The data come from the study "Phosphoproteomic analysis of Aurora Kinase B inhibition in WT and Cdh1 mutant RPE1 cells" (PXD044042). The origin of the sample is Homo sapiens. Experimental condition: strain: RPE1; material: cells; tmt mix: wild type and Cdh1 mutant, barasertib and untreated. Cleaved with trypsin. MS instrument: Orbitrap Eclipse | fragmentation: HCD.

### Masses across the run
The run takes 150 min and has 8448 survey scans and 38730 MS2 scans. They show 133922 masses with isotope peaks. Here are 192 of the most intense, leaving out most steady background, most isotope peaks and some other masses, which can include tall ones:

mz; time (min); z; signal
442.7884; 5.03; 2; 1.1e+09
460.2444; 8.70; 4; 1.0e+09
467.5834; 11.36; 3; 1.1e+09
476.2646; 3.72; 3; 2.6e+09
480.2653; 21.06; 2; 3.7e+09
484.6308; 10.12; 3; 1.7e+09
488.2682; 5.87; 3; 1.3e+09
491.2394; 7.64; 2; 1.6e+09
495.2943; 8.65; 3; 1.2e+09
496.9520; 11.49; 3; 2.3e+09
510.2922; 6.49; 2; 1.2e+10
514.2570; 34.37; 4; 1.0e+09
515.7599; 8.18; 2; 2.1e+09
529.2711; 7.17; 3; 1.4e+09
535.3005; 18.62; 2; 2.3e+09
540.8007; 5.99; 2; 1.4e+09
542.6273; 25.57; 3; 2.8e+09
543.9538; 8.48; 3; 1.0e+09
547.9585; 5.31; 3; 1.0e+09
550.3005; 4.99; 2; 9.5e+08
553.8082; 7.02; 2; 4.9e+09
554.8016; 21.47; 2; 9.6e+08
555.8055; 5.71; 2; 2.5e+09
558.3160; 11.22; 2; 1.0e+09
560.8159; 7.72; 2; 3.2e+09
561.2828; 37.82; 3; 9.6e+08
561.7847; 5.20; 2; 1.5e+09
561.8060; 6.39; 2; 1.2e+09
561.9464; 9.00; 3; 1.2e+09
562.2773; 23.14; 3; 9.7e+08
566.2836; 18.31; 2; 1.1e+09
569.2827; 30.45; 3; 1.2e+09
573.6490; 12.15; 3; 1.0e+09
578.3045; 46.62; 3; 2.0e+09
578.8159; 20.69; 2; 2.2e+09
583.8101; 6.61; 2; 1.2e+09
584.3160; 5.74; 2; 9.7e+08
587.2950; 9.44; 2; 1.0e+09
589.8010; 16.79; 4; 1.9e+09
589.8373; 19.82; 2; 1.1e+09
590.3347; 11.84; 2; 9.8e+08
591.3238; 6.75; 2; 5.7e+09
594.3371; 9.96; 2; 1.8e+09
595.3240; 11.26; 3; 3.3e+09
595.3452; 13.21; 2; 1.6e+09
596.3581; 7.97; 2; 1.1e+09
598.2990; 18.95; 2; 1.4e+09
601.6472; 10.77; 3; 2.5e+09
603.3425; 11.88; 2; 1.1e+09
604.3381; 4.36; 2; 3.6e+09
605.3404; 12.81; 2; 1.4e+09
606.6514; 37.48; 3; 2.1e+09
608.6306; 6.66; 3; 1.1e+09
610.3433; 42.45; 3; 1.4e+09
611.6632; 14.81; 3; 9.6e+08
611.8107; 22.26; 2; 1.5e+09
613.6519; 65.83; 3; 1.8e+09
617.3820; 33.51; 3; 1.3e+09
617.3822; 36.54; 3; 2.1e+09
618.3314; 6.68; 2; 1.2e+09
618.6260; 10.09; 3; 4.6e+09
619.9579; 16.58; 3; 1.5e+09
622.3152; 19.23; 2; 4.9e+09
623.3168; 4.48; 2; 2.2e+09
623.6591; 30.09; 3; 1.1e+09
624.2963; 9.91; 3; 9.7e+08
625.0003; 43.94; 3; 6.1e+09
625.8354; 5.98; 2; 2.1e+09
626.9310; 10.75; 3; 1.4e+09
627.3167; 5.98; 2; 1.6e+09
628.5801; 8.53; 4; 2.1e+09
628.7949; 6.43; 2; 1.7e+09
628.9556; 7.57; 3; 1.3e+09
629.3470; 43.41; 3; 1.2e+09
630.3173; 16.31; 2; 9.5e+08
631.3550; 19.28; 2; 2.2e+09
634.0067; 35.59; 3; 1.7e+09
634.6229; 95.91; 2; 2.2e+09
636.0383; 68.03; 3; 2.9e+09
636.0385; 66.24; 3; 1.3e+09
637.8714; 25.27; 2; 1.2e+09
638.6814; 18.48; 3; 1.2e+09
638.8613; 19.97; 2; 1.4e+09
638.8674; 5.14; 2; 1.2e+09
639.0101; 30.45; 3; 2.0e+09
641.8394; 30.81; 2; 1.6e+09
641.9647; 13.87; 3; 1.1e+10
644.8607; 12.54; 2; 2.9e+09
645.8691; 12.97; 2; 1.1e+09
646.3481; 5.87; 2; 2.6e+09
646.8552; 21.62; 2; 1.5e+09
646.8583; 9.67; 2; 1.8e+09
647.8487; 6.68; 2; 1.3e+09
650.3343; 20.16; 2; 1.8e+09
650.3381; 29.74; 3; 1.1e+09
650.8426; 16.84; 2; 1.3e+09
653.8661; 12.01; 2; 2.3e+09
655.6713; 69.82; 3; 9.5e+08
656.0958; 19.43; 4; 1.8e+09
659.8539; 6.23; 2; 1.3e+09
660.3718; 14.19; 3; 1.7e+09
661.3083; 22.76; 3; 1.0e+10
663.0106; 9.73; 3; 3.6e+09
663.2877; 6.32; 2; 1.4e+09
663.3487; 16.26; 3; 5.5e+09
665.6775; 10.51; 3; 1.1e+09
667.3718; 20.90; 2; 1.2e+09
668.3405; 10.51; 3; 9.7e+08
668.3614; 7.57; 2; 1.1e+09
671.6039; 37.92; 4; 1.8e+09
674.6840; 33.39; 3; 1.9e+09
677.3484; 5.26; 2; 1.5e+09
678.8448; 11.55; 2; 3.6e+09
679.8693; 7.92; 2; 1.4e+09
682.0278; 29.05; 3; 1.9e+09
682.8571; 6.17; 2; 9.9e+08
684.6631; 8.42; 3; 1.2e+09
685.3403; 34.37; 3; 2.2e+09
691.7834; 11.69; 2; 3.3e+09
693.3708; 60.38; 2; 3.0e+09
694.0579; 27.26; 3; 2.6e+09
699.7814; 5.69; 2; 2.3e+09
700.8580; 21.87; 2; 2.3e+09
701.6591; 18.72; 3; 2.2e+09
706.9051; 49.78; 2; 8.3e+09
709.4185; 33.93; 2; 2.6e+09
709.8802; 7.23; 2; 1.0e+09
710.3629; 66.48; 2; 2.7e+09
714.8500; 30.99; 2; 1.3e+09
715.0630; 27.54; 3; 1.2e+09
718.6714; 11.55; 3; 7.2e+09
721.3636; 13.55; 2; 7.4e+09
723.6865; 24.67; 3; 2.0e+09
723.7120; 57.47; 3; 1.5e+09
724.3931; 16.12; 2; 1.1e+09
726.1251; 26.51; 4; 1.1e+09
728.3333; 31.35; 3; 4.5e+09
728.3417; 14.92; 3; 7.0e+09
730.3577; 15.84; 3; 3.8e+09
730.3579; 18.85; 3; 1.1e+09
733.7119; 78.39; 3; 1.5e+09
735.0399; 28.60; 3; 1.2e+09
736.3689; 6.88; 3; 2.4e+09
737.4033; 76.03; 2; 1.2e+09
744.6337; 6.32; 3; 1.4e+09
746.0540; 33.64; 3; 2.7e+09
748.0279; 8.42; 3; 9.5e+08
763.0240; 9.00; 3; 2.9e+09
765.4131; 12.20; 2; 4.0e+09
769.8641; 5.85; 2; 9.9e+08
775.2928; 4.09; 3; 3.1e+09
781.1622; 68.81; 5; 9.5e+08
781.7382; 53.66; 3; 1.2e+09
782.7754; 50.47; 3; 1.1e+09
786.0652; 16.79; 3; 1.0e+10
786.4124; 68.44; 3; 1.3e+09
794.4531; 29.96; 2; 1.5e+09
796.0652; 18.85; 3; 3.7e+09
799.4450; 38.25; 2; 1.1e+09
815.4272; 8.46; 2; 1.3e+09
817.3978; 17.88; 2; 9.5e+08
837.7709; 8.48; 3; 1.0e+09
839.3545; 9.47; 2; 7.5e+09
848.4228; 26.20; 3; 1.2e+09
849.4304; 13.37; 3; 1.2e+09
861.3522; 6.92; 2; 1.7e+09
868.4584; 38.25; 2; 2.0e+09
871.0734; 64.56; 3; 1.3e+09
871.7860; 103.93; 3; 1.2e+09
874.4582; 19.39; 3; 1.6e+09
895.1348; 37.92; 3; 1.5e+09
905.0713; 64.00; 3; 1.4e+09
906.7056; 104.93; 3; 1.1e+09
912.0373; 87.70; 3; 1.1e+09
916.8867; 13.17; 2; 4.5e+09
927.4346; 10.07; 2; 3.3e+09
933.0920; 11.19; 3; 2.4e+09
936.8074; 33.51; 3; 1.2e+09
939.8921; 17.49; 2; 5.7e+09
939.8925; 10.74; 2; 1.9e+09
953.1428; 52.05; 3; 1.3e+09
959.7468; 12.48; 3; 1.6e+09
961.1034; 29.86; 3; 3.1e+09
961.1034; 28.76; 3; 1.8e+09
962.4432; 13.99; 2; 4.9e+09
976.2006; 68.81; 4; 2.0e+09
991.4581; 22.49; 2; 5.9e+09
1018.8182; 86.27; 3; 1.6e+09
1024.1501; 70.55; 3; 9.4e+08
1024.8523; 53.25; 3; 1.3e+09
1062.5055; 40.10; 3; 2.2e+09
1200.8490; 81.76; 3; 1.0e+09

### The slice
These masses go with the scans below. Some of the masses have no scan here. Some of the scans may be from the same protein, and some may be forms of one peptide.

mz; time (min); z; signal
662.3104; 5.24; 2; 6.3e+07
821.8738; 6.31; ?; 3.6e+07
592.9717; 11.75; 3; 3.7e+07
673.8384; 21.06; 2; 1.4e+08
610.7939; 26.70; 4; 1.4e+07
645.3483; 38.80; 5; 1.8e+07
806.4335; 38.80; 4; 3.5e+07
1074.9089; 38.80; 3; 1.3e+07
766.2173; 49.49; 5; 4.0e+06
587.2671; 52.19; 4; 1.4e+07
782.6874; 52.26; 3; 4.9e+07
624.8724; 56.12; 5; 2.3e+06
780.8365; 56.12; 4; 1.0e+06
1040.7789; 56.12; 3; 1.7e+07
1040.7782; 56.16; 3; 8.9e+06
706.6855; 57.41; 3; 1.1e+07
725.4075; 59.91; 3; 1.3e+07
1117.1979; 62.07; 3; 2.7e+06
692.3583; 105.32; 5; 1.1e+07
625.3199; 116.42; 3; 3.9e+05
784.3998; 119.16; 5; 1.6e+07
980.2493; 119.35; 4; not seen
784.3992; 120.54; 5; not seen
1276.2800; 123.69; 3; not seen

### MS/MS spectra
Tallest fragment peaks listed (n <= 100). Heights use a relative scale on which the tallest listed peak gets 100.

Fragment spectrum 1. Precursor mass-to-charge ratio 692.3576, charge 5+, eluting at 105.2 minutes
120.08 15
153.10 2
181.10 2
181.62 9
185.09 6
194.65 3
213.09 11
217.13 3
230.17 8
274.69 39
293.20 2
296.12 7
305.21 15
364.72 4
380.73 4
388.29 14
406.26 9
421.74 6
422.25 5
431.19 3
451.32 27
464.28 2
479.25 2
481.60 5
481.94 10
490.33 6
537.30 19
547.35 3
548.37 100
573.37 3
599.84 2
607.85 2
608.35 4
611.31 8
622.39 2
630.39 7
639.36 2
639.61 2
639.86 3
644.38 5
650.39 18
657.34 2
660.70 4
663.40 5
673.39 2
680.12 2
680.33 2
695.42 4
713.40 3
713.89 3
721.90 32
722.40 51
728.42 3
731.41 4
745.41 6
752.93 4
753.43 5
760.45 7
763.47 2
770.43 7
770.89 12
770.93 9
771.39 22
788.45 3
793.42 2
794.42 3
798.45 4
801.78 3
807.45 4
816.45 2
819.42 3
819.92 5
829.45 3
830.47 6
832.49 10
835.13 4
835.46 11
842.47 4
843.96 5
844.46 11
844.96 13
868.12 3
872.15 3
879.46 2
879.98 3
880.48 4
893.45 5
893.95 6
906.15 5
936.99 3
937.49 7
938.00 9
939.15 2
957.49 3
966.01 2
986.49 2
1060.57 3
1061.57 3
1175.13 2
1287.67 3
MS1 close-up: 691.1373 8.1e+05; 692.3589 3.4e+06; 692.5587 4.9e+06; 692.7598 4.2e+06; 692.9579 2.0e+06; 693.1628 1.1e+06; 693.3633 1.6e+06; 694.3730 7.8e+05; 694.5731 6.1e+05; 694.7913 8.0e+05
Possible peptides:
- (+304.21)-TMIIS(+79.97)PERLDPFADGGK(+304.21)T(+79.97)PDPK(+304.21) (confidence 99%)
From: Splicing factor 3B subunit 1 (SF3B1, O75533)
What each peak is:
548.37  y2
722.40  b10-H3PO4^2 isotope
274.69  y2^2
721.90  b10-H3PO4^2
451.32  y1
537.30  b2
650.39  b3
305.21  whole tag
120.08  imm. F
770.89  b10^2
213.09  DP internal
832.49  b5-H3PO4
406.26  b1
770.93  b11-H3PO4^2 isotope
611.31  PERLD internal
760.45  y4
770.43  b11-H3PO4^2
490.33  GK(+304.21) internal
185.09  DP-CO internal
753.43  y9-H3PO4^2 isotope
663.40  y3
843.96  b12-H3PO4^2
422.25  y5-H3PO4^2
819.92  b11^2 isotope
752.93  y9-H3PO4^2
695.42  y8-H3PO4^2
380.73  y4^2
608.35  b8-H3PO4^2 isotope
936.99  b14-H3PO4^2
547.35  GGK(+304.21) internal
788.45  y10-H3PO4^2
819.42  b11^2
431.19  DPFA internal
607.85  b8-H3PO4^2
763.47  b4
622.39  a3

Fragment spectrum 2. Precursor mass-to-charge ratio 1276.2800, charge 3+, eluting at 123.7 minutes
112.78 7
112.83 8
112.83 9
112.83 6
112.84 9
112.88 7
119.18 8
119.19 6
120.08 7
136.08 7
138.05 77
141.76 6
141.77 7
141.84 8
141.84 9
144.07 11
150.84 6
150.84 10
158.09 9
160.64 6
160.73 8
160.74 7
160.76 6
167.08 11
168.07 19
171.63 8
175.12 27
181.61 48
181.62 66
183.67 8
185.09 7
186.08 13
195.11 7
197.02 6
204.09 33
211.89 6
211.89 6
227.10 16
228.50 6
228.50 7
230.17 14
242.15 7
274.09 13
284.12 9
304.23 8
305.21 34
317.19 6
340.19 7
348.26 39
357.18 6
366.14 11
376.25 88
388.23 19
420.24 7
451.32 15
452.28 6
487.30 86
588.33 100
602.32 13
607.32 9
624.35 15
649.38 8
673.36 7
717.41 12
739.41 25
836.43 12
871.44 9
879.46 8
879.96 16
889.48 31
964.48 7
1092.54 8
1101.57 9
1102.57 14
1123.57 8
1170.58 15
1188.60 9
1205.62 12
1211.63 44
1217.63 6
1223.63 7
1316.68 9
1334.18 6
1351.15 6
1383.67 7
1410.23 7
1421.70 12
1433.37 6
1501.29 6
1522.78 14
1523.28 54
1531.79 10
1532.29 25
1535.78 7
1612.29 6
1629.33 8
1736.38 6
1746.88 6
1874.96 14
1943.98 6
Possible peptides:
- (+304.21)-APDPEGLARPVS(+79.97)PDS(+79.97)PEIISELQQYADVAAAR (confidence 85%)
From: Helicase ARIP4 (RAD54L2, Q9Y4B4)
What each peak is:
588.33  b3
376.25  b1
487.30  y5
348.26  a1
305.21  whole tag
175.12  y1
388.23  y4
879.96  y16-H2O^2
624.35  PEGLAR internal
602.32  y6
1205.62  y11
1421.70  y13
836.43  y8
1188.60  y11-NH3
871.44  b6
158.09  y1-NH3
284.12  PEG internal
1092.54  y10
964.48  y9
673.36  y7
136.08  imm. Y
242.15  GLA internal
340.19  PEI internal
357.18  ADVA internal
317.19  y3

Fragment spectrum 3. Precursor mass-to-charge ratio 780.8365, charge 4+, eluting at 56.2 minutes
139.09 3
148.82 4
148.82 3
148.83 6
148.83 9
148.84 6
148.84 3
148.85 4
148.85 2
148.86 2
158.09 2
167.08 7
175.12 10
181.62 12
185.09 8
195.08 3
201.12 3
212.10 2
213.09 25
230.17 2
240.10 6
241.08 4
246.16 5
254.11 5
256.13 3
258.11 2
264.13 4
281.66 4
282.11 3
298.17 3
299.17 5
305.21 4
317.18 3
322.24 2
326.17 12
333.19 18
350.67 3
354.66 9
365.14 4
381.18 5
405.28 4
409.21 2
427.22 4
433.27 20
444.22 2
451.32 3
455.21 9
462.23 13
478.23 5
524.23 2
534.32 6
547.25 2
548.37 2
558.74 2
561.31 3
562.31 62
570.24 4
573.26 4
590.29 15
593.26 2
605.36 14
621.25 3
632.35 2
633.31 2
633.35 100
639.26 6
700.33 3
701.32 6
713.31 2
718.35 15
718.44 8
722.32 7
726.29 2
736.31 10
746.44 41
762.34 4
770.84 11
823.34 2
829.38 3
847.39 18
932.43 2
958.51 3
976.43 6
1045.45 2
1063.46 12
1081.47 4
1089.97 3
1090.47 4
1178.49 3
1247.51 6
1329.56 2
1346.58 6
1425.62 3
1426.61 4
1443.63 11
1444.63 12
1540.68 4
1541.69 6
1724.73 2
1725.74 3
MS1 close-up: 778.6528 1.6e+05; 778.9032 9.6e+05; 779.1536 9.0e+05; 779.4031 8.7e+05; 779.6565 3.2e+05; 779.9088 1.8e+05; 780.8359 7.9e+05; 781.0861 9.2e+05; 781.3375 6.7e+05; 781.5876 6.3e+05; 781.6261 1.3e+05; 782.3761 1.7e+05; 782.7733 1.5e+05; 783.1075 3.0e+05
Possible peptides:
- (+304.21)-QEAIPDLEDS(+79.97)PPVS(+79.97)DSEEQQESAR (confidence 98%)
From: Death-inducer obliterator 1 (DIDO1, Q9BTC0)
What each peak is:
633.35  b3
562.31  b2
746.44  b4
213.09  PD internal
433.27  b1
333.19  y3
847.39  y7
590.29  y5
718.35  y6
605.36  a3
462.23  y4
1444.63  y13-H3PO4 isotope
1063.46  y9
326.17  IPD internal
770.84  y14-H3PO4^2
1443.63  y13-H3PO4
175.12  y1
455.21  PDLE internal
185.09  PD-CO internal
718.44  a4
722.32  y13-H3PO4^2
1541.69  y14-H3PO4 isotope
701.32  y6-NH3
976.43  y8
1247.51  y11-H3PO4
1346.58  y12-H3PO4
240.10  EQ-H2O internal
534.32  a2
246.16  y2
305.21  whole tag
573.26  y5-NH3
570.24  PDLED internal
405.28  a1
1540.68  y14-H3PO4
1178.49  y10
350.67  y6-H2O^2
958.51  b6
829.38  y7-H2O
700.33  y6-H2O
444.22  y4-H2O
258.11  EQ internal
1045.45  y9-H2O
158.09  y1-NH3

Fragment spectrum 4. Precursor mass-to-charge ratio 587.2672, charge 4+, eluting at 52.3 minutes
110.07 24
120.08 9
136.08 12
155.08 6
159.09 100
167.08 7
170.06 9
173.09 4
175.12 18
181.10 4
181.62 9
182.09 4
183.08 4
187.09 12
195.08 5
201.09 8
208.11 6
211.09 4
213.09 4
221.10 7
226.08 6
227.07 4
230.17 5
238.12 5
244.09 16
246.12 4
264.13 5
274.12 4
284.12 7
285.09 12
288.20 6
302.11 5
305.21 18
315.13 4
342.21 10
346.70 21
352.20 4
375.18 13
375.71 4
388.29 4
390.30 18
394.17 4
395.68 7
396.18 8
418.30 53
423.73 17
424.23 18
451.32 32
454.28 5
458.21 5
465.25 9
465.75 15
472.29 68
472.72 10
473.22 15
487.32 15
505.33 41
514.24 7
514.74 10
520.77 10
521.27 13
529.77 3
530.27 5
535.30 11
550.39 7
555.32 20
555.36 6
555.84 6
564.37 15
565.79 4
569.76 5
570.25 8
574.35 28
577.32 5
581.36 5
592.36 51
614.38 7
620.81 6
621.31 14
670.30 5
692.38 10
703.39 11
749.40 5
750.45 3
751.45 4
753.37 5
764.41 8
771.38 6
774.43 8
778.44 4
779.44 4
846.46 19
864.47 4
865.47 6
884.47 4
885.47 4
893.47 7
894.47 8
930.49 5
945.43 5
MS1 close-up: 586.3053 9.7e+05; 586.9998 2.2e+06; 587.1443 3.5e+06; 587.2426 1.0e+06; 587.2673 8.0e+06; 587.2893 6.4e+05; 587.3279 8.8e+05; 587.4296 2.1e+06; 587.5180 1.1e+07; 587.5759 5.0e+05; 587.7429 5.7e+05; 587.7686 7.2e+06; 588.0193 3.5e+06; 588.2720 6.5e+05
Possible peptides:
- (+304.21)-LSSWDQAET(+79.97)PGHT(+79.97)PSLR (confidence 99%)
From: Splicing factor 3B subunit 1 (SF3B1, O75533)
What each peak is:
159.09  imm. W
472.29  y4
418.30  b1
592.36  b3
505.33  b2
574.35  b3-H2O
110.07  imm. H
346.70  y6-H3PO4^2
555.32  y5-H3PO4
846.46  y8-H3PO4
175.12  y1
305.21  whole tag
424.23  y8-H3PO4^2 isotope
390.30  a1
423.73  y8-H3PO4^2
244.09  DQ internal
564.37  a3
487.32  b2-H2O
472.72  y8^2
692.38  y6-H3PO4
201.09  AE internal
395.68  y6^2
514.24  y9-H3PO4^2
893.47  b5
865.47  a5
288.20  y2
155.08  PG internal
302.11  WD internal
749.40  y7-H3PO4
454.28  y4-H2O
778.44  b4
779.44  b4 isotope
246.12  SW-CO internal
183.08  AE-H2O internal
173.09  AE-CO internal
274.12  SW internal
315.13  DQA internal
750.45  a4

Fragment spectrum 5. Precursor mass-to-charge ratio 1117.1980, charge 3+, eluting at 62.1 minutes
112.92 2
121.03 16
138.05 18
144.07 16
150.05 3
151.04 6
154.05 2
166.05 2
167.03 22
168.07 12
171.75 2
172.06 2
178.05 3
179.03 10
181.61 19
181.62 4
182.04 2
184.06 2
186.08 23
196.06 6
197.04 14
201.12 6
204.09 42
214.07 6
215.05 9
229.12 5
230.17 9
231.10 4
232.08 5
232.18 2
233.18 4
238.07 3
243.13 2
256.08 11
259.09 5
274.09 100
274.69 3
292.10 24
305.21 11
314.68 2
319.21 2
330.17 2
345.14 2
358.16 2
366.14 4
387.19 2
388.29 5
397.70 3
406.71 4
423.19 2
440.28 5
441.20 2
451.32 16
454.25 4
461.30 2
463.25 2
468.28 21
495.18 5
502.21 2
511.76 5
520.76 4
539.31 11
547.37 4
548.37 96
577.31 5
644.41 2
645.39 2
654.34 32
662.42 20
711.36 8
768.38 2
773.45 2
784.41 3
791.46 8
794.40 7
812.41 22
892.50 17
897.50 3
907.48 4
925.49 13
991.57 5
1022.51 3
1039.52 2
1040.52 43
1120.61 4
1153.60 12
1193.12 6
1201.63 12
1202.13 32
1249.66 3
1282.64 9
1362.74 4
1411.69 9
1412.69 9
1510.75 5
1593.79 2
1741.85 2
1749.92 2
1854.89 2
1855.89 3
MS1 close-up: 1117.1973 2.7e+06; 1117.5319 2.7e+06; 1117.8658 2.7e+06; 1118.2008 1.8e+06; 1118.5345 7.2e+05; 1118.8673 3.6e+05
Possible peptides:
- (+304.21)-YADGTIDIEEVTENPK(+304.21) plus O-linked sugar of composition HexNAc1Hex1NeuAc2 (+947.323 Da), site not determined (confidence 90%)
From: Insulin-like growth factor 1 receptor (IGF1R, P08069)
What each peak is:
274.09  NeuAc-H2O
548.37  y2
1040.52  b7
204.09  HexNAc
654.34  b3
1202.13  Y0^2 isotope
292.10  NeuAc
186.08  HexNAc-H2O
812.41  b5
468.28  b1
662.42  y3
138.05  HexNAc fragment
892.50  y5
451.32  y1
144.07  HexNAc fragment
925.49  b6
168.07  HexNAc-2H2O
1153.60  b8
1201.63  Y0^2
539.31  b2
305.21  whole tag
1282.64  b9
1412.69  b10 isotope
1411.69  b10
711.36  b4
791.46  y4
794.40  b5-H2O
201.12  VT internal
440.28  a1
1510.75  b11
991.57  y6
259.09  EE internal
229.12  ID internal
1362.74  y9
231.10  TE internal
366.14  HexHexNAc
907.48  b6-H2O
1120.61  y7
1855.89  b14 isotope
1249.66  y8
274.69  y2^2
1022.51  b7-H2O
784.41  a5
897.50  a6
358.16  DIE internal
1593.79  b12-H2O
773.45  y4-H2O
644.41  y3-H2O
345.14  TEN internal
330.17  TID internal
645.39  y3-NH3
387.19  DGTI internal
1854.89  b14
243.13  IE internal

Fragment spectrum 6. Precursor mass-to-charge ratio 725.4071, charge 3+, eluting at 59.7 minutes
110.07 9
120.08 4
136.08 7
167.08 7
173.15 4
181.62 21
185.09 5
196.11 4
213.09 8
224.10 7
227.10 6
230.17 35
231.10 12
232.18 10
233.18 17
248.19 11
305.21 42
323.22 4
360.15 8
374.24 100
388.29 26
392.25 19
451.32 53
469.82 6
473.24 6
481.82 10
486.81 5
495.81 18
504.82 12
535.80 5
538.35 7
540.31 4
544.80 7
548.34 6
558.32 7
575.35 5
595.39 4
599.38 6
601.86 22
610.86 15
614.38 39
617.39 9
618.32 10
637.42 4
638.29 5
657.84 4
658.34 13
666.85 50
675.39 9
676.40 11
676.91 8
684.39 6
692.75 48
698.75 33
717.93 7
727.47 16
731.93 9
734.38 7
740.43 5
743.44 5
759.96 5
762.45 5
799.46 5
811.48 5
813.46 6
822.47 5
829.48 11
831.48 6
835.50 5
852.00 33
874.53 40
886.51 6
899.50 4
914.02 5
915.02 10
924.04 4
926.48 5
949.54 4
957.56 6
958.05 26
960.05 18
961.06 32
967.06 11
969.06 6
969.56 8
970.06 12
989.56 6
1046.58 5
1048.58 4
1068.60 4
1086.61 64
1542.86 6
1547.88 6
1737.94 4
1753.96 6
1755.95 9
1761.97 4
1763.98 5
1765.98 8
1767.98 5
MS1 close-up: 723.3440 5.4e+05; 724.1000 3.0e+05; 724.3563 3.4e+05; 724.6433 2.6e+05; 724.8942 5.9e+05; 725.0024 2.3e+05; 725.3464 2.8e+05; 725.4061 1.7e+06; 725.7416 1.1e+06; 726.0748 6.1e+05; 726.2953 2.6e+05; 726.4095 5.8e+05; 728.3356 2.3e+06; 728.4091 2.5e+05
Possible peptides:
- (+304.21)-S(+79.97)PSK(+304.21)PDFLYK(+304.21) (confidence 95%)
- (+304.21)-SPS(+79.97)K(+304.21)PDFLYK(+304.21) (confidence 5%)
These differ only in where the modification sits.
From: BTB/POZ domain-containing protein 7 (BTBD7, Q9P203)
What each peak is under the best match:
1086.61  y6
451.32  y1
692.75  prec-H3PO4^3
305.21  whole tag
874.53  y4
614.38  y2
852.00  y9^2
601.86  b6-H3PO4^2
495.81  b4-H3PO4^2
727.47  y3
675.39  b7-H3PO4^2
731.93  b8-H3PO4^2
617.39  PSK(+304.21) internal
360.15  PDF internal
544.80  b4^2
136.08  imm. Y
558.32  b3-H3PO4
473.24  PDFL internal
813.46  b9-H3PO4^2
599.38  PSK(+304.21)-H2O internal
989.56  y5
759.96  y7^2
535.80  b4-H2O^2
638.29  b3-H2O
1068.60  y6-H2O
120.08  imm. F

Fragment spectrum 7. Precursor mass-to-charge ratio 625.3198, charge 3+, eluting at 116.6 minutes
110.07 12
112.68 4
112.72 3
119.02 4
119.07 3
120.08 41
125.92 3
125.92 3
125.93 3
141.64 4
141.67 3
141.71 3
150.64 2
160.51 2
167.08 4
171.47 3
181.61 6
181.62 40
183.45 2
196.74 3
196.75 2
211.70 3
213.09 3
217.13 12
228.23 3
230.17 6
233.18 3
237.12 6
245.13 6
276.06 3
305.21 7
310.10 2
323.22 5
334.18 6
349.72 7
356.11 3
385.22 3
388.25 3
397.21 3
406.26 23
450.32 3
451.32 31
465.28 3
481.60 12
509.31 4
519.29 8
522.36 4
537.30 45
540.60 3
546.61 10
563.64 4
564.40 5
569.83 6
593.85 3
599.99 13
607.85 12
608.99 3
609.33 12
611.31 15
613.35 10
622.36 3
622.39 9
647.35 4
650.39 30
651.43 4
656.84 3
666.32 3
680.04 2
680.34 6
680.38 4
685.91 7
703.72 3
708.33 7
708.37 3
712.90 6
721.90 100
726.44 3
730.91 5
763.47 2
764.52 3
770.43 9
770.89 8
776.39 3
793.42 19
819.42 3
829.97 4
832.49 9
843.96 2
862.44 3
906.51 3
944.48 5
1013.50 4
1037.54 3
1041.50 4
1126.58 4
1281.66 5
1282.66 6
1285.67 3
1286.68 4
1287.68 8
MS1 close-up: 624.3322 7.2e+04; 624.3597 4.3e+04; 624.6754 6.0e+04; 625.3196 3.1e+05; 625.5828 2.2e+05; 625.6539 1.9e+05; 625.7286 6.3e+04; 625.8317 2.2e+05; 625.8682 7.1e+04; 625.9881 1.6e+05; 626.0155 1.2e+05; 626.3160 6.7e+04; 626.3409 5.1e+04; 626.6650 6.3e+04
Against scan 1, this peptide measures about 1583.81 Da lighter. Recurring here: scan 1's b1, b2, b3, b4, b10^2 and b11^2.
Possible peptides:
- (+304.21)-TMIIS(+79.97)PERLDPFA (confidence 99%)
From: Splicing factor 3B subunit 1 (SF3B1, O75533)
What each peak is:
721.90  b10-H3PO4^2
537.30  b2
120.08  imm. F
650.39  b3
406.26  b1
611.31  PERLD internal
607.85  b8-H3PO4^2
217.13  PF-CO internal
622.39  a3
770.43  b11-H3PO4^2
832.49  b5-H3PO4
519.29  b2-H2O
770.89  b10^2
305.21  whole tag
334.18  y3
237.12  y2
245.13  PF internal
944.48  y8
509.31  a2
1126.58  y10-H3PO4
1013.50  y9-H3PO4
213.09  DP internal
385.22  RLD internal
708.37  PERLDP internal
656.84  b8^2
819.42  b11^2
843.96  b12-H3PO4^2
763.47  b4

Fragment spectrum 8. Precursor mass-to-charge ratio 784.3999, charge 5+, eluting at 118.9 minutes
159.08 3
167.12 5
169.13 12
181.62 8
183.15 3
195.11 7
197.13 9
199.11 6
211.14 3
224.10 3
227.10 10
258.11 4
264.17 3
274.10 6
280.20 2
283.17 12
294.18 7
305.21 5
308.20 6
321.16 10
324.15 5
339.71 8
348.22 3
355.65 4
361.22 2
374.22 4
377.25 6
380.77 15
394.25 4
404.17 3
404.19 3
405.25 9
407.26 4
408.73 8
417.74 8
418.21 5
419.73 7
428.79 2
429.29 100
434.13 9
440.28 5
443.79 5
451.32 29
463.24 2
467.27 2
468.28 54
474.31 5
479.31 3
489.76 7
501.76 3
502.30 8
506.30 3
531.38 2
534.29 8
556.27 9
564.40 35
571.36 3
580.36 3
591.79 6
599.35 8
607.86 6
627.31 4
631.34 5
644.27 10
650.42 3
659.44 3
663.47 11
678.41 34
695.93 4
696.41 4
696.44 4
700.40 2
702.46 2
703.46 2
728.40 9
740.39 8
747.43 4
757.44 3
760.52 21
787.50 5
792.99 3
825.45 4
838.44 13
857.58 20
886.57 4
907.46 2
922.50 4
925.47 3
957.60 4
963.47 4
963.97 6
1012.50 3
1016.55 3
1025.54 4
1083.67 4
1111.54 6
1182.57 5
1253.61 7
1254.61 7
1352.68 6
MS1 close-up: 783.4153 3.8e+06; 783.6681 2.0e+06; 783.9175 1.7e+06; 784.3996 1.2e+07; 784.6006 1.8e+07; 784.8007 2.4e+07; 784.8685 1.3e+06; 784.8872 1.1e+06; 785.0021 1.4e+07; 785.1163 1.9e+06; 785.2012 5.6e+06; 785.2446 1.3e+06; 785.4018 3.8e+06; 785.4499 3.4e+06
Possible peptides:
- (+304.21)-YPLC(+57.02)SADAAVSTT(+79.97)PPGS(+79.97)PPPPPPLPEPPVLK(+304.21) (confidence 50%)
- (+304.21)-YPLC(+57.02)SADAAVS(+79.97)TTPPGS(+79.97)PPPPPPLPEPPVLK(+304.21) (confidence 15%)
- (+304.21)-YPLC(+57.02)SADAAVS(+79.97)TT(+79.97)PPGSPPPPPPLPEPPVLK(+304.21) (confidence 10%)
- (+304.21)-YPLC(+57.02)SADAAVST(+79.97)TPPGS(+79.97)PPPPPPLPEPPVLK(+304.21) (confidence 10%)
These differ only in where the modification sits.
From: Death-inducer obliterator 1 (DIDO1, Q9BTC0)
What each peak is under the best match:
429.29  y5^2
468.28  b1
564.40  y2
678.41  b3
451.32  y1
760.52  y4
857.58  y5
380.77  y4^2
838.44  b4
169.13  PV-CO internal
663.47  y3
227.10  PE internal
644.27  PLC(+57.02)SAD internal
197.13  PV internal
434.13  C(+57.02)SAD internal
405.25  PPPL internal
534.29  PPLPE internal
502.30  PPPPL internal
599.35  PPPPPL internal
195.11  PP internal
1254.61  b9 isotope
1253.61  b9
294.18  PPV internal
199.11  PE-CO internal
274.10  SAD internal
308.20  PPL internal
1111.54  b7
1352.68  b10
440.28  a1
631.34  PPPLPE internal
324.15  PEP internal
305.21  whole tag
167.12  PP-CO internal
1182.57  b8
1083.67  y7
407.26  PPVL internal
258.11  ADA internal
696.44  y10^2 isotope
695.93  y10^2
925.47  b5
650.42  a3
792.99  y12^2
159.08  SA internal
183.15  PL-CO internal
211.14  PL internal
907.46  b5-H2O

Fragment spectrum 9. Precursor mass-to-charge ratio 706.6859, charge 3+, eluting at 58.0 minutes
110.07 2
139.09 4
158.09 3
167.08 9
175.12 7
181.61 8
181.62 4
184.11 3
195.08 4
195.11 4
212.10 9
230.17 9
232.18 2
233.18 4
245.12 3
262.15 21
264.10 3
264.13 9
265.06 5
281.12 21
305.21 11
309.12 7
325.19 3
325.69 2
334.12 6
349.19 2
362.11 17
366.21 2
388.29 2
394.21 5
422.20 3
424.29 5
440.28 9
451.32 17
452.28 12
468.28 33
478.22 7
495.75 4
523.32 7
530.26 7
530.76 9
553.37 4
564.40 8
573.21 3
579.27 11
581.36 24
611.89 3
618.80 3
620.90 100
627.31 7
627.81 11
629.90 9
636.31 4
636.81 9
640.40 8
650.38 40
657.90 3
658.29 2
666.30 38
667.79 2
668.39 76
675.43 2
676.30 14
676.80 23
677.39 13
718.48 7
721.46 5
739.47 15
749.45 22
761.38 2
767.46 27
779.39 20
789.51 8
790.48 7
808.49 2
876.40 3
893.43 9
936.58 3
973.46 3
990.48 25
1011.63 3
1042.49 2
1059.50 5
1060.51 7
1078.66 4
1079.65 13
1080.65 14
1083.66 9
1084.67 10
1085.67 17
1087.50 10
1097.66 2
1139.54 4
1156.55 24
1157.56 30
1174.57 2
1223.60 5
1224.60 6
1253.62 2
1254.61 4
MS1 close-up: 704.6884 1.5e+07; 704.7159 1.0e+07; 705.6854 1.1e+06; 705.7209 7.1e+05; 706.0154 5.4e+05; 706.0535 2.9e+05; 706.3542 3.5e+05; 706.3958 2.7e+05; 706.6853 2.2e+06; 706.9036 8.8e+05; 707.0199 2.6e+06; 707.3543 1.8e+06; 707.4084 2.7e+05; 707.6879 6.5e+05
Possible peptides:
- (+304.21)-YLSVPPS(+79.97)PNISTSESR (confidence 99%)
From: Death-inducer obliterator 1 (DIDO1, Q9BTC0)
What each peak is:
668.39  b3
650.38  b3-H2O
666.30  y6
468.28  b1
1157.56  y11-H3PO4 isotope
767.46  b4
990.48  y9
1156.55  y11-H3PO4
581.36  b2
749.45  b4-H2O
262.15  y2
779.39  y7
362.11  PPS(+79.97) internal
739.47  a4
676.30  y12^2
305.21  whole tag
579.27  y5
893.43  y8
440.28  a1
212.10  PN internal
530.76  y10-H3PO4^2 isotope
640.40  a3
627.31  y12-H3PO4^2
175.12  y1
530.26  y10-H3PO4^2
478.22  y4
1059.50  y10-H3PO4
265.06  PS(+79.97) internal
195.11  PP internal
495.75  y9^2
553.37  a2
245.12  y2-NH3
876.40  y8-NH3
158.09  y1-NH3
973.46  y9-NH3
325.19  PNI internal
184.11  PN-CO internal
573.21  PPS(+79.97)PN internal
667.79  y12-NH3^2
761.38  y7-H2O
1253.62  y12-H3PO4

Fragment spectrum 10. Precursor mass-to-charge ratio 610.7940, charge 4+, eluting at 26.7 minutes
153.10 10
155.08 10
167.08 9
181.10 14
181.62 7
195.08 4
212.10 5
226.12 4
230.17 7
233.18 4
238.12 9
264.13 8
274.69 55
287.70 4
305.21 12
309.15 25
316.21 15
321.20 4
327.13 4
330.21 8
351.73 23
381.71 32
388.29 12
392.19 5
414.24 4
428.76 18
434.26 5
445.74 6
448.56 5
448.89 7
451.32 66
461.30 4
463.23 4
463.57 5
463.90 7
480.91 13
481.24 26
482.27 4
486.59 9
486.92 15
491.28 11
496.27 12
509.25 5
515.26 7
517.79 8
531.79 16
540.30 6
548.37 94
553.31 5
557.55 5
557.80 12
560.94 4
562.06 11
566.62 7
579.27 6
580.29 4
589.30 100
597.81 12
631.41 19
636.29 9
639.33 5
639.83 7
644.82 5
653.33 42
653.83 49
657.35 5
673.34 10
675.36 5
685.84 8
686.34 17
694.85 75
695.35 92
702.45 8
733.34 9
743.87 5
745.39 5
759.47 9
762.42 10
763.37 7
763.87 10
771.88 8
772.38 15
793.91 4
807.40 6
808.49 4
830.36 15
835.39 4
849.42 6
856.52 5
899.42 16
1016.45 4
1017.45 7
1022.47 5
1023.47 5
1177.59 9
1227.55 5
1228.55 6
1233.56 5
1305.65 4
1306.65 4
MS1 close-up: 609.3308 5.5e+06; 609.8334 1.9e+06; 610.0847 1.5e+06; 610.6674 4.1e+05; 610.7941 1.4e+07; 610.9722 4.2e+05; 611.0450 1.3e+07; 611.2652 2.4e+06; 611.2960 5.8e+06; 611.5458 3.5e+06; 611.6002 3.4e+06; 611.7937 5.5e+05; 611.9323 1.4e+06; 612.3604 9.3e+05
Possible peptides:
- (+304.21)-RWDQTADQT(+79.97)PGAT(+79.97)PK(+304.21) (confidence 99%)
From: Splicing factor 3B subunit 1 (SF3B1, O75533)
What each peak is:
589.30  b7^2
548.37  y2
695.35  b9-H3PO4^2 isotope
694.85  b9-H3PO4^2
451.32  y1
274.69  y2^2
653.83  b8^2 isotope
653.33  b8^2
381.71  b3^2
351.73  y4-H3PO4^2
631.41  y3-H3PO4
428.76  y6-H3PO4^2
531.79  b6^2
316.21  y3-H3PO4^2
772.38  b11-H3PO4^2 isotope
305.21  whole tag
496.27  b5^2
155.08  PG internal
762.42  b3
1177.59  b7
759.47  y5-H3PO4
702.45  y4-H3PO4
771.88  b11-H3PO4^2
807.40  b12-H3PO4^2
445.74  b4^2
856.52  y6-H3PO4
745.39  b3-NH3
644.82  b8-NH3^2
580.29  b7-H2O^2
226.12  PGA internal
1306.65  b8 isotope
1305.65  b8

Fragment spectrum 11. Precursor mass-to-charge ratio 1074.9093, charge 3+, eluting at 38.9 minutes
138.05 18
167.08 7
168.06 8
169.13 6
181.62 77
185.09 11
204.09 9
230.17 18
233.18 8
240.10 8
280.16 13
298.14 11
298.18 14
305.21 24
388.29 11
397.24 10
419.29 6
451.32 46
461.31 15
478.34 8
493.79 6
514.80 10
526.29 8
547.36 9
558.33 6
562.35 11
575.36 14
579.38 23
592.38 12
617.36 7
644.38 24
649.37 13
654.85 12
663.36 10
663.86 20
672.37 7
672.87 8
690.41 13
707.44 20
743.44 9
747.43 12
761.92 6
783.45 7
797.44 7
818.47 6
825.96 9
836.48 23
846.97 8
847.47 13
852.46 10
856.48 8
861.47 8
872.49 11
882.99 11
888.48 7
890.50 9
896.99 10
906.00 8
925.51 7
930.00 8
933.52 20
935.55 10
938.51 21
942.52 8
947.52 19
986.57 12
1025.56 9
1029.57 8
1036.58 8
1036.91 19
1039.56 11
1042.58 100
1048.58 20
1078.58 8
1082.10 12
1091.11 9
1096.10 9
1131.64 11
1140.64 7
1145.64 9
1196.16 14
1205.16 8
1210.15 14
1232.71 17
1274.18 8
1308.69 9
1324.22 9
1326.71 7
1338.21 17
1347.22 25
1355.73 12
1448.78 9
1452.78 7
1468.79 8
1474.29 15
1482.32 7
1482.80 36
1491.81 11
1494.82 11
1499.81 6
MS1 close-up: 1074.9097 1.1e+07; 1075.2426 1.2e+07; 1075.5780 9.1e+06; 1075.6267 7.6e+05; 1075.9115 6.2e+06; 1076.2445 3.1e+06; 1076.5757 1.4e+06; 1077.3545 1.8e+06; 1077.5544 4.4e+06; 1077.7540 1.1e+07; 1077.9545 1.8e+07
Possible peptides:
- (+304.21)-RNSVERPAEPVAGAAT(+79.97)PSLVEQQK(+304.21) (confidence 85%)
From: Death-inducer obliterator 1 (DIDO1, Q9BTC0)
What each peak is:
451.32  y1
644.38  b3-H2O
305.21  whole tag
836.48  y4
579.38  y2
707.44  y3
1232.71  y8
461.31  b1
575.36  b2
298.18  PSL internal
280.16  PSL-H2O internal
690.41  y3-NH3
872.49  b5-H2O
562.35  y2-NH3
298.14  PAE internal
514.80  b6-H2O^2
935.55  y5
663.36  b9-H2O^2
397.24  PSLV internal
896.99  b15-NH3^2
890.50  b5
547.36  a2
743.44  b4-H2O
1029.57  b6-NH3
861.47  b14-NH3^2
672.87  b9^2 isotope
526.29  PSLVE internal
672.37  b9^2
1326.71  b9-NH3
818.47  y4-H2O
761.92  b11-NH3^2
558.33  b2-NH3

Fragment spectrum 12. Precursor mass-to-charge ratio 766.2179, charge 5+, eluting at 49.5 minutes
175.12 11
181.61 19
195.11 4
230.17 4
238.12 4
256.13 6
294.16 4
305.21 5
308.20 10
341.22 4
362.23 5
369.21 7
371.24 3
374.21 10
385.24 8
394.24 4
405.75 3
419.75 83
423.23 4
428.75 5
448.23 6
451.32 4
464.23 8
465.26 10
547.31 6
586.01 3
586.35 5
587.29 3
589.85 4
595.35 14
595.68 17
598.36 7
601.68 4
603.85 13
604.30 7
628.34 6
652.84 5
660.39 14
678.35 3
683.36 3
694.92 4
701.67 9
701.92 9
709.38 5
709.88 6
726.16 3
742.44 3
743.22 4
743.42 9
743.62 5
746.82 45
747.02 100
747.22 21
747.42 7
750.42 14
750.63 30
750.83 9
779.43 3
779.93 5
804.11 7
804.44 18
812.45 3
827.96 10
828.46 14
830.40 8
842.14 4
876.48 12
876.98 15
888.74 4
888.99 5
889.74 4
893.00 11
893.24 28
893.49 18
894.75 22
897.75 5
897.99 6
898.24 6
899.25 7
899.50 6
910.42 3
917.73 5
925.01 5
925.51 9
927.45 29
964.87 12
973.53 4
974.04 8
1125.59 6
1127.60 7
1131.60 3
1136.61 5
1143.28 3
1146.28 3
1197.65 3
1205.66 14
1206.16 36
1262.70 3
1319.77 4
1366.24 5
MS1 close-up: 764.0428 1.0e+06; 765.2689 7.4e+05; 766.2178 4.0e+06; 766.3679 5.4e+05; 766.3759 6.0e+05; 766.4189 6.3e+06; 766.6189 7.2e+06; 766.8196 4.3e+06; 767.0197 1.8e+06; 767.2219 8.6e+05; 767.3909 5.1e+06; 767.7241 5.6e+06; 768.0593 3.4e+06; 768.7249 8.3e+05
Possible peptides:
- (+304.21)-GPRPGS(+79.97)PSALLPGPGRPPPPPTK(+304.21)PPETEAQR (confidence 95%)
From: RNA pseudouridylate synthase domain-containing protein 1 (RPUSD1, Q9UJJ7)
What each peak is:
419.75  b6-H3PO4^2
1206.16  y20^2 isotope
927.45  y8
804.44  y20^3 isotope
876.98  y13^2 isotope
828.46  y12^2 isotope
660.39  b11-H3PO4^2
1205.66  y20^2
603.85  b10-H3PO4^2
876.48  y13^2
175.12  y1
374.21  y3
465.26  PGPGR internal
827.96  y12^2
308.20  b3^2
925.51  y14^2 isotope
974.04  y15^2 isotope
830.40  y7
464.23  y8^2
385.24  b5^2
604.30  y5
598.36  b3-NH3
369.21  PSAL internal
804.11  y20^3
547.31  b9-H3PO4^2
709.88  b11^2 isotope
256.13  PSA internal
305.21  whole tag
652.84  b10^2
925.01  y14^2
709.38  b11^2
779.93  y11^2 isotope
362.23  b1
973.53  y15^2
1319.77  b11-H3PO4
238.12  PSA-H2O internal
910.42  y8-NH3
779.43  y11^2

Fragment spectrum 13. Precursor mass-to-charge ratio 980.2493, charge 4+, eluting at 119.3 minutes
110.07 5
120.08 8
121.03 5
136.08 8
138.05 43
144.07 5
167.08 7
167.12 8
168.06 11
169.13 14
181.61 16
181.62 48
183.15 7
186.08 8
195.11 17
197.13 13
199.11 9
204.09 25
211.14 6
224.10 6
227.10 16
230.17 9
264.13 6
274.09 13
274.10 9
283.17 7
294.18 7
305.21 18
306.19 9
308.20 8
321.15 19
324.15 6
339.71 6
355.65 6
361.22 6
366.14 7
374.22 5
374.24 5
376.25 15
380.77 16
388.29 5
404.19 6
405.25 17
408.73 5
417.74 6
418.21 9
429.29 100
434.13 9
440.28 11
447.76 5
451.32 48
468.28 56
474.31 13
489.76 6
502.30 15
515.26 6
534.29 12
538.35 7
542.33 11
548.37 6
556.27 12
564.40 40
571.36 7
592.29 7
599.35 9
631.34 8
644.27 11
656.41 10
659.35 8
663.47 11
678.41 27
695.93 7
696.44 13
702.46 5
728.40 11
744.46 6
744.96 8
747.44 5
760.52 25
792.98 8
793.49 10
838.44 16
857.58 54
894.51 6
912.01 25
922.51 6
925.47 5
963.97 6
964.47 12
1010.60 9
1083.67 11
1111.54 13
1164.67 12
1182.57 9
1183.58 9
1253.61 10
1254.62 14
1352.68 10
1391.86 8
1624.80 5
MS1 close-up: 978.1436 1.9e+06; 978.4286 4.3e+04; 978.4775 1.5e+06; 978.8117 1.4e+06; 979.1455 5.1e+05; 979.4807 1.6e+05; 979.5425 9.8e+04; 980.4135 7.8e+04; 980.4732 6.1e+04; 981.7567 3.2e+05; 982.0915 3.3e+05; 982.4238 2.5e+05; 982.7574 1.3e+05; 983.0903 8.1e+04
Possible peptides:
- (+304.21)-YPLC(+57.02)SADAAVSTT(+79.97)PPGS(+79.97)PPPPPPLPEPPVLK(+304.21) (confidence 35%)
- (+304.21)-YPLC(+57.02)SADAAVS(+79.97)TT(+79.97)PPGSPPPPPPLPEPPVLK(+304.21) (confidence 25%)
- (+304.21)-YPLC(+57.02)SADAAVS(+79.97)TTPPGS(+79.97)PPPPPPLPEPPVLK(+304.21) (confidence 15%)
- (+304.21)-YPLC(+57.02)SADAAVST(+79.97)T(+79.97)PPGSPPPPPPLPEPPVLK(+304.21) (confidence 15%)
These differ only in where the modification sits.
From: Death-inducer obliterator 1 (DIDO1, Q9BTC0)
What each peak is under the best match:
429.29  y5^2
468.28  b1
857.58  y5
451.32  y1
564.40  y2
678.41  b3
760.52  y4
305.21  whole tag
405.25  PPPL internal
380.77  y4^2
838.44  b4
502.30  PPPPL internal
1254.62  b9 isotope
1111.54  b7
534.29  PPLPE internal
1083.67  y7
440.28  a1
644.27  PLC(+57.02)SAD internal
663.47  y3
1253.61  b9
1352.68  b10
793.49  y12^2 isotope
1183.58  b8 isotope
434.13  C(+57.02)SAD internal
1182.57  b8
599.35  PPPPPL internal
274.10  SAD internal
631.34  PPPLPE internal
136.08  imm. Y
792.98  y12^2
308.20  PPL internal
744.96  y11^2 isotope
294.18  PPV internal
695.93  y10^2
324.15  PEP internal
744.46  y11^2
925.47  b5

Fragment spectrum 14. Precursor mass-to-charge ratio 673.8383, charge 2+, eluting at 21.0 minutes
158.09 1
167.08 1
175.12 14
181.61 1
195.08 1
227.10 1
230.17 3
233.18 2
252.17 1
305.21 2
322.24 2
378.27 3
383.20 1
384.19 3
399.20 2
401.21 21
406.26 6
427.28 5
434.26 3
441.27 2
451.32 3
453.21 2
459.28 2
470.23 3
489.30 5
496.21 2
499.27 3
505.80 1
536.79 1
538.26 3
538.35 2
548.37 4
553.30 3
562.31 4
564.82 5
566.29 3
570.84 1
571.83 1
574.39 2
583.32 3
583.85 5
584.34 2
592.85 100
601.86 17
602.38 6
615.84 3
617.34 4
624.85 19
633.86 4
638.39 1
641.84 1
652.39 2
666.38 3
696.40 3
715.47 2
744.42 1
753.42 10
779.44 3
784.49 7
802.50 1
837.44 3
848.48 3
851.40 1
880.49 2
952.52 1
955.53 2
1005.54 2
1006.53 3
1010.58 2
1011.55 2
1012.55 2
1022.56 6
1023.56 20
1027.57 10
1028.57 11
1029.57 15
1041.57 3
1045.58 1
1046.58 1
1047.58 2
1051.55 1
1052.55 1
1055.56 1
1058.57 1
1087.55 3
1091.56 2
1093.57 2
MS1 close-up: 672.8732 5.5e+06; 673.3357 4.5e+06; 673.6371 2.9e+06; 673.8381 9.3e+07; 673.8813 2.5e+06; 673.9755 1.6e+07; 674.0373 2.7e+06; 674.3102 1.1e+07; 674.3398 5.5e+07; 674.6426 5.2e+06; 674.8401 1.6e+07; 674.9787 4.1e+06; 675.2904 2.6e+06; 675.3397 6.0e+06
Possible peptides:
- (+304.21)-TM(+15.99)IIS(+79.97)PER (confidence 99%)
From: Splicing factor 3B subunit 1 (SF3B1, O75533)
What each peak is:
401.21  y3
624.85  prec-H3PO4^2
175.12  y1
602.38  b3-CH4SO
406.26  b1
489.30  b2-CH4SO
470.23  y4-H3PO4
583.32  y5-H3PO4
848.48  b5-H3PO4
384.19  y3-NH3
553.30  b2
666.38  b3
378.27  a1
696.40  y6-H3PO4
305.21  whole tag
715.47  b4-CH4SO
641.84  prec-CH4SO^2
638.39  a3
383.20  y3-H2O
158.09  y1-NH3

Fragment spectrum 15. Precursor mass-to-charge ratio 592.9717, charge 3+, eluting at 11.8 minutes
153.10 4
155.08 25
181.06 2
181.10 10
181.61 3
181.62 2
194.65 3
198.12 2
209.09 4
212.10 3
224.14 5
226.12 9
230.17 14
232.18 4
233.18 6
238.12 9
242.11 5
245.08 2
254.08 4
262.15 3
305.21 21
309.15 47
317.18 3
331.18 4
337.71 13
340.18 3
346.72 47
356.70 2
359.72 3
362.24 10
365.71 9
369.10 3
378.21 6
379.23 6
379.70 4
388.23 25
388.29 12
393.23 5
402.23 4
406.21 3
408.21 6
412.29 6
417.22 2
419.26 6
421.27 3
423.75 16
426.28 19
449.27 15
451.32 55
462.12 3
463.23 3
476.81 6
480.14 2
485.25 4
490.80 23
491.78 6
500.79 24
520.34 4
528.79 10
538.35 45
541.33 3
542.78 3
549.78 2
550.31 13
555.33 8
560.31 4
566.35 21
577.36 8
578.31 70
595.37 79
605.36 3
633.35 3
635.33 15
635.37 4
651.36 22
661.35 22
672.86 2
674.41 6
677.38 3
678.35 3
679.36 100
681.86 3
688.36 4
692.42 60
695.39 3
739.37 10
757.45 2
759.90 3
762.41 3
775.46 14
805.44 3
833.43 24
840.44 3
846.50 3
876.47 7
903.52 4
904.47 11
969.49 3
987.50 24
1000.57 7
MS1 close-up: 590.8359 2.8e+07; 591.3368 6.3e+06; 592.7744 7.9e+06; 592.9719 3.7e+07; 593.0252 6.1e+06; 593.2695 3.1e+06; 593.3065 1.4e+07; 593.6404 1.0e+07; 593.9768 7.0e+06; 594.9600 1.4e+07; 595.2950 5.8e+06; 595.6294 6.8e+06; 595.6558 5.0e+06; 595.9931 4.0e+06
Possible peptides:
- (+304.21)-GSETPGAT(+79.97)PGSK(+304.21) (confidence 99%)
From: Splicing factor 3B subunit 1 (SF3B1, O75533)
What each peak is:
679.36  b4
595.37  y3
578.31  b3
692.42  y4
451.32  y1
346.72  y4^2
538.35  y2
155.08  PG internal
388.23  y5-H3PO4^2
500.79  y8-H3PO4^2
987.50  b8-H3PO4
833.43  b6
661.35  b4-H2O
651.36  a4
305.21  whole tag
423.75  y6-H3PO4^2
449.27  b2
775.46  y5-H3PO4
550.31  a3
337.71  y4-H2O^2
904.47  b7
362.24  b1
226.12  PGA internal
577.36  y3-H2O
876.47  a7
1000.57  y8-H3PO4
674.41  y4-H2O
242.11  PGS internal
560.31  prec-H3PO4^3
520.34  y2-H2O
903.52  y7-H3PO4
846.50  y6-H3PO4
421.27  a2
805.44  a6
549.78  y8^2

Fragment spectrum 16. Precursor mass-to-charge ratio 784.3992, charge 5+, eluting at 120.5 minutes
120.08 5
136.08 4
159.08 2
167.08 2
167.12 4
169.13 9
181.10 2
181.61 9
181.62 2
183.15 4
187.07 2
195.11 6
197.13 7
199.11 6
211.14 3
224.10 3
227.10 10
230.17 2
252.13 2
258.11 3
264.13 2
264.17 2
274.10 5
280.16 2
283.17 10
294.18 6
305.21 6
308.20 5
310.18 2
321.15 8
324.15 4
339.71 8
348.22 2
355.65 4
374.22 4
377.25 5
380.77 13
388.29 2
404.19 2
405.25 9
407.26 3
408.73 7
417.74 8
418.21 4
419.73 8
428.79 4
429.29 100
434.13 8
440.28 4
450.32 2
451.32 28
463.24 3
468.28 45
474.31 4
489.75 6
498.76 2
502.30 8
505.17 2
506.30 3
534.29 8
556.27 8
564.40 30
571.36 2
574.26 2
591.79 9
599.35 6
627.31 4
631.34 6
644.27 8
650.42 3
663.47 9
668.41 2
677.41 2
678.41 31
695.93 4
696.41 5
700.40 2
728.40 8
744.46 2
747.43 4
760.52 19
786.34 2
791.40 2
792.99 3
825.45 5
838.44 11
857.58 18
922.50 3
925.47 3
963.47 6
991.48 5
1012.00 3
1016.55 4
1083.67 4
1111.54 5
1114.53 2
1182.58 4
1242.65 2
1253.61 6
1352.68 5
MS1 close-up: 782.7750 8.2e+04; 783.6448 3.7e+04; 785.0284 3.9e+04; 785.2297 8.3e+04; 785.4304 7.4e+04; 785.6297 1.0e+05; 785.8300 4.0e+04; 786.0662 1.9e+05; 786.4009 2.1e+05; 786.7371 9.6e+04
Possible peptides:
- (+304.21)-YPLC(+57.02)SADAAVSTT(+79.97)PPGS(+79.97)PPPPPPLPEPPVLK(+304.21) (confidence 50%)
- (+304.21)-YPLC(+57.02)SADAAVS(+79.97)TTPPGS(+79.97)PPPPPPLPEPPVLK(+304.21) (confidence 15%)
- (+304.21)-YPLC(+57.02)SADAAVST(+79.97)TPPGS(+79.97)PPPPPPLPEPPVLK(+304.21) (confidence 10%)
- (+304.21)-YPLC(+57.02)SADAAVS(+79.97)TT(+79.97)PPGSPPPPPPLPEPPVLK(+304.21) (confidence 10%)
These differ only in where the modification sits.
From: Death-inducer obliterator 1 (DIDO1, Q9BTC0)
What each peak is under the best match:
429.29  y5^2
468.28  b1
678.41  b3
564.40  y2
451.32  y1
760.52  y4
857.58  y5
380.77  y4^2
838.44  b4
227.10  PE internal
169.13  PV-CO internal
405.25  PPPL internal
663.47  y3
644.27  PLC(+57.02)SAD internal
434.13  C(+57.02)SAD internal
534.29  PPLPE internal
502.30  PPPPL internal
197.13  PV internal
1253.61  b9
599.35  PPPPPL internal
195.11  PP internal
199.11  PE-CO internal
294.18  PPV internal
631.34  PPPLPE internal
305.21  whole tag
1111.54  b7
308.20  PPL internal
274.10  SAD internal
1352.68  b10
440.28  a1
695.93  y10^2
183.15  PL-CO internal
1182.58  b8
1083.67  y7
167.12  PP-CO internal
324.15  PEP internal
136.08  imm. Y
211.14  PL internal
650.42  a3
258.11  ADA internal
792.99  y12^2
407.26  PPVL internal
925.47  b5
744.46  y11^2
187.07  AD internal
252.13  PPG internal
159.08  SA internal

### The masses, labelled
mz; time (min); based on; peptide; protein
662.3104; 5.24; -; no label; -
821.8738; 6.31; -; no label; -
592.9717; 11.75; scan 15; (+304.21)-GSETPGAT(+79.97)PGSK(+304.21); SF3B1
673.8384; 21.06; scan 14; (+304.21)-TM(+15.99)IIS(+79.97)PER; SF3B1
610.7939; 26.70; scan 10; (+304.21)-RWDQTADQT(+79.97)PGAT(+79.97)PK(+304.21); SF3B1
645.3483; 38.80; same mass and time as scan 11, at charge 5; (+304.21)-RNSVERPAEPVAGAAT(+79.97)PSLVEQQK(+304.21); DIDO1
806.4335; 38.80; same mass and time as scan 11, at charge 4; (+304.21)-RNSVERPAEPVAGAAT(+79.97)PSLVEQQK(+304.21); DIDO1
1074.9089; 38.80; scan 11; (+304.21)-RNSVERPAEPVAGAAT(+79.97)PSLVEQQK(+304.21); DIDO1
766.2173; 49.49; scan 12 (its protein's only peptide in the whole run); (+304.21)-GPRPGS(+79.97)PSALLPGPGRPPPPPTK(+304.21)PPETEAQR; RPUSD1 (rests on one peptide)
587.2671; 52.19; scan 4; (+304.21)-LSSWDQAET(+79.97)PGHT(+79.97)PSLR; SF3B1
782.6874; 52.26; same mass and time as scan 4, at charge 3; (+304.21)-LSSWDQAET(+79.97)PGHT(+79.97)PSLR; SF3B1
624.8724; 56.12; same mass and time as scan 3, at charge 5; (+304.21)-QEAIPDLEDS(+79.97)PPVS(+79.97)DSEEQQESAR; DIDO1
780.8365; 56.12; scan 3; (+304.21)-QEAIPDLEDS(+79.97)PPVS(+79.97)DSEEQQESAR; DIDO1
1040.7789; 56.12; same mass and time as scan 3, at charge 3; (+304.21)-QEAIPDLEDS(+79.97)PPVS(+79.97)DSEEQQESAR; DIDO1
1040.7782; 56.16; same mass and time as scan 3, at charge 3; (+304.21)-QEAIPDLEDS(+79.97)PPVS(+79.97)DSEEQQESAR; DIDO1
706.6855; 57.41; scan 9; (+304.21)-YLSVPPS(+79.97)PNISTSESR; DIDO1
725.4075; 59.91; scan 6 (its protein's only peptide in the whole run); (+304.21)-S(+79.97)PSK(+304.21)PDFLYK(+304.21) (site uncertain); BTBD7 (rests on one peptide)
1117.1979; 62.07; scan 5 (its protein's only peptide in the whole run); (+304.21)-YADGTIDIEEVTENPK(+304.21) plus O-linked sugar of composition HexNAc1Hex1NeuAc2 (+947.323 Da), site not determined; IGF1R (rests on one peptide)
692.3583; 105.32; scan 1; (+304.21)-TMIIS(+79.97)PERLDPFADGGK(+304.21)T(+79.97)PDPK(+304.21); SF3B1
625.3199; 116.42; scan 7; (+304.21)-TMIIS(+79.97)PERLDPFA; SF3B1
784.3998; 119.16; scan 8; (+304.21)-YPLC(+57.02)SADAAVSTT(+79.97)PPGS(+79.97)PPPPPPLPEPPVLK(+304.21) (site uncertain); DIDO1
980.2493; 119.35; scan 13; (+304.21)-YPLC(+57.02)SADAAVSTT(+79.97)PPGS(+79.97)PPPPPPLPEPPVLK(+304.21) (site uncertain); DIDO1
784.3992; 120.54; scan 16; (+304.21)-YPLC(+57.02)SADAAVSTT(+79.97)PPGS(+79.97)PPPPPPLPEPPVLK(+304.21) (site uncertain); DIDO1
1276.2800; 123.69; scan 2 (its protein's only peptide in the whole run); (+304.21)-APDPEGLARPVS(+79.97)PDS(+79.97)PEIISELQQYADVAAAR; RAD54L2 (rests on one peptide)

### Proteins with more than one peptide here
- Scans 1, 4, 7, 10, 14 and 15: 6 peptides of Splicing factor 3B subunit 1 (SF3B1, O75533). These scans cover residues 125-146, 199-213, 215-231 and 241-252 of its 1304 residues.
- Scans 3, 8, 9, 11, 13 and 16: 4 peptides of Death-inducer obliterator 1 (DIDO1, Q9BTC0). These scans cover residues 796-819, 1024-1039, 1244-1274 and 1454-1477 of its 2240 residues.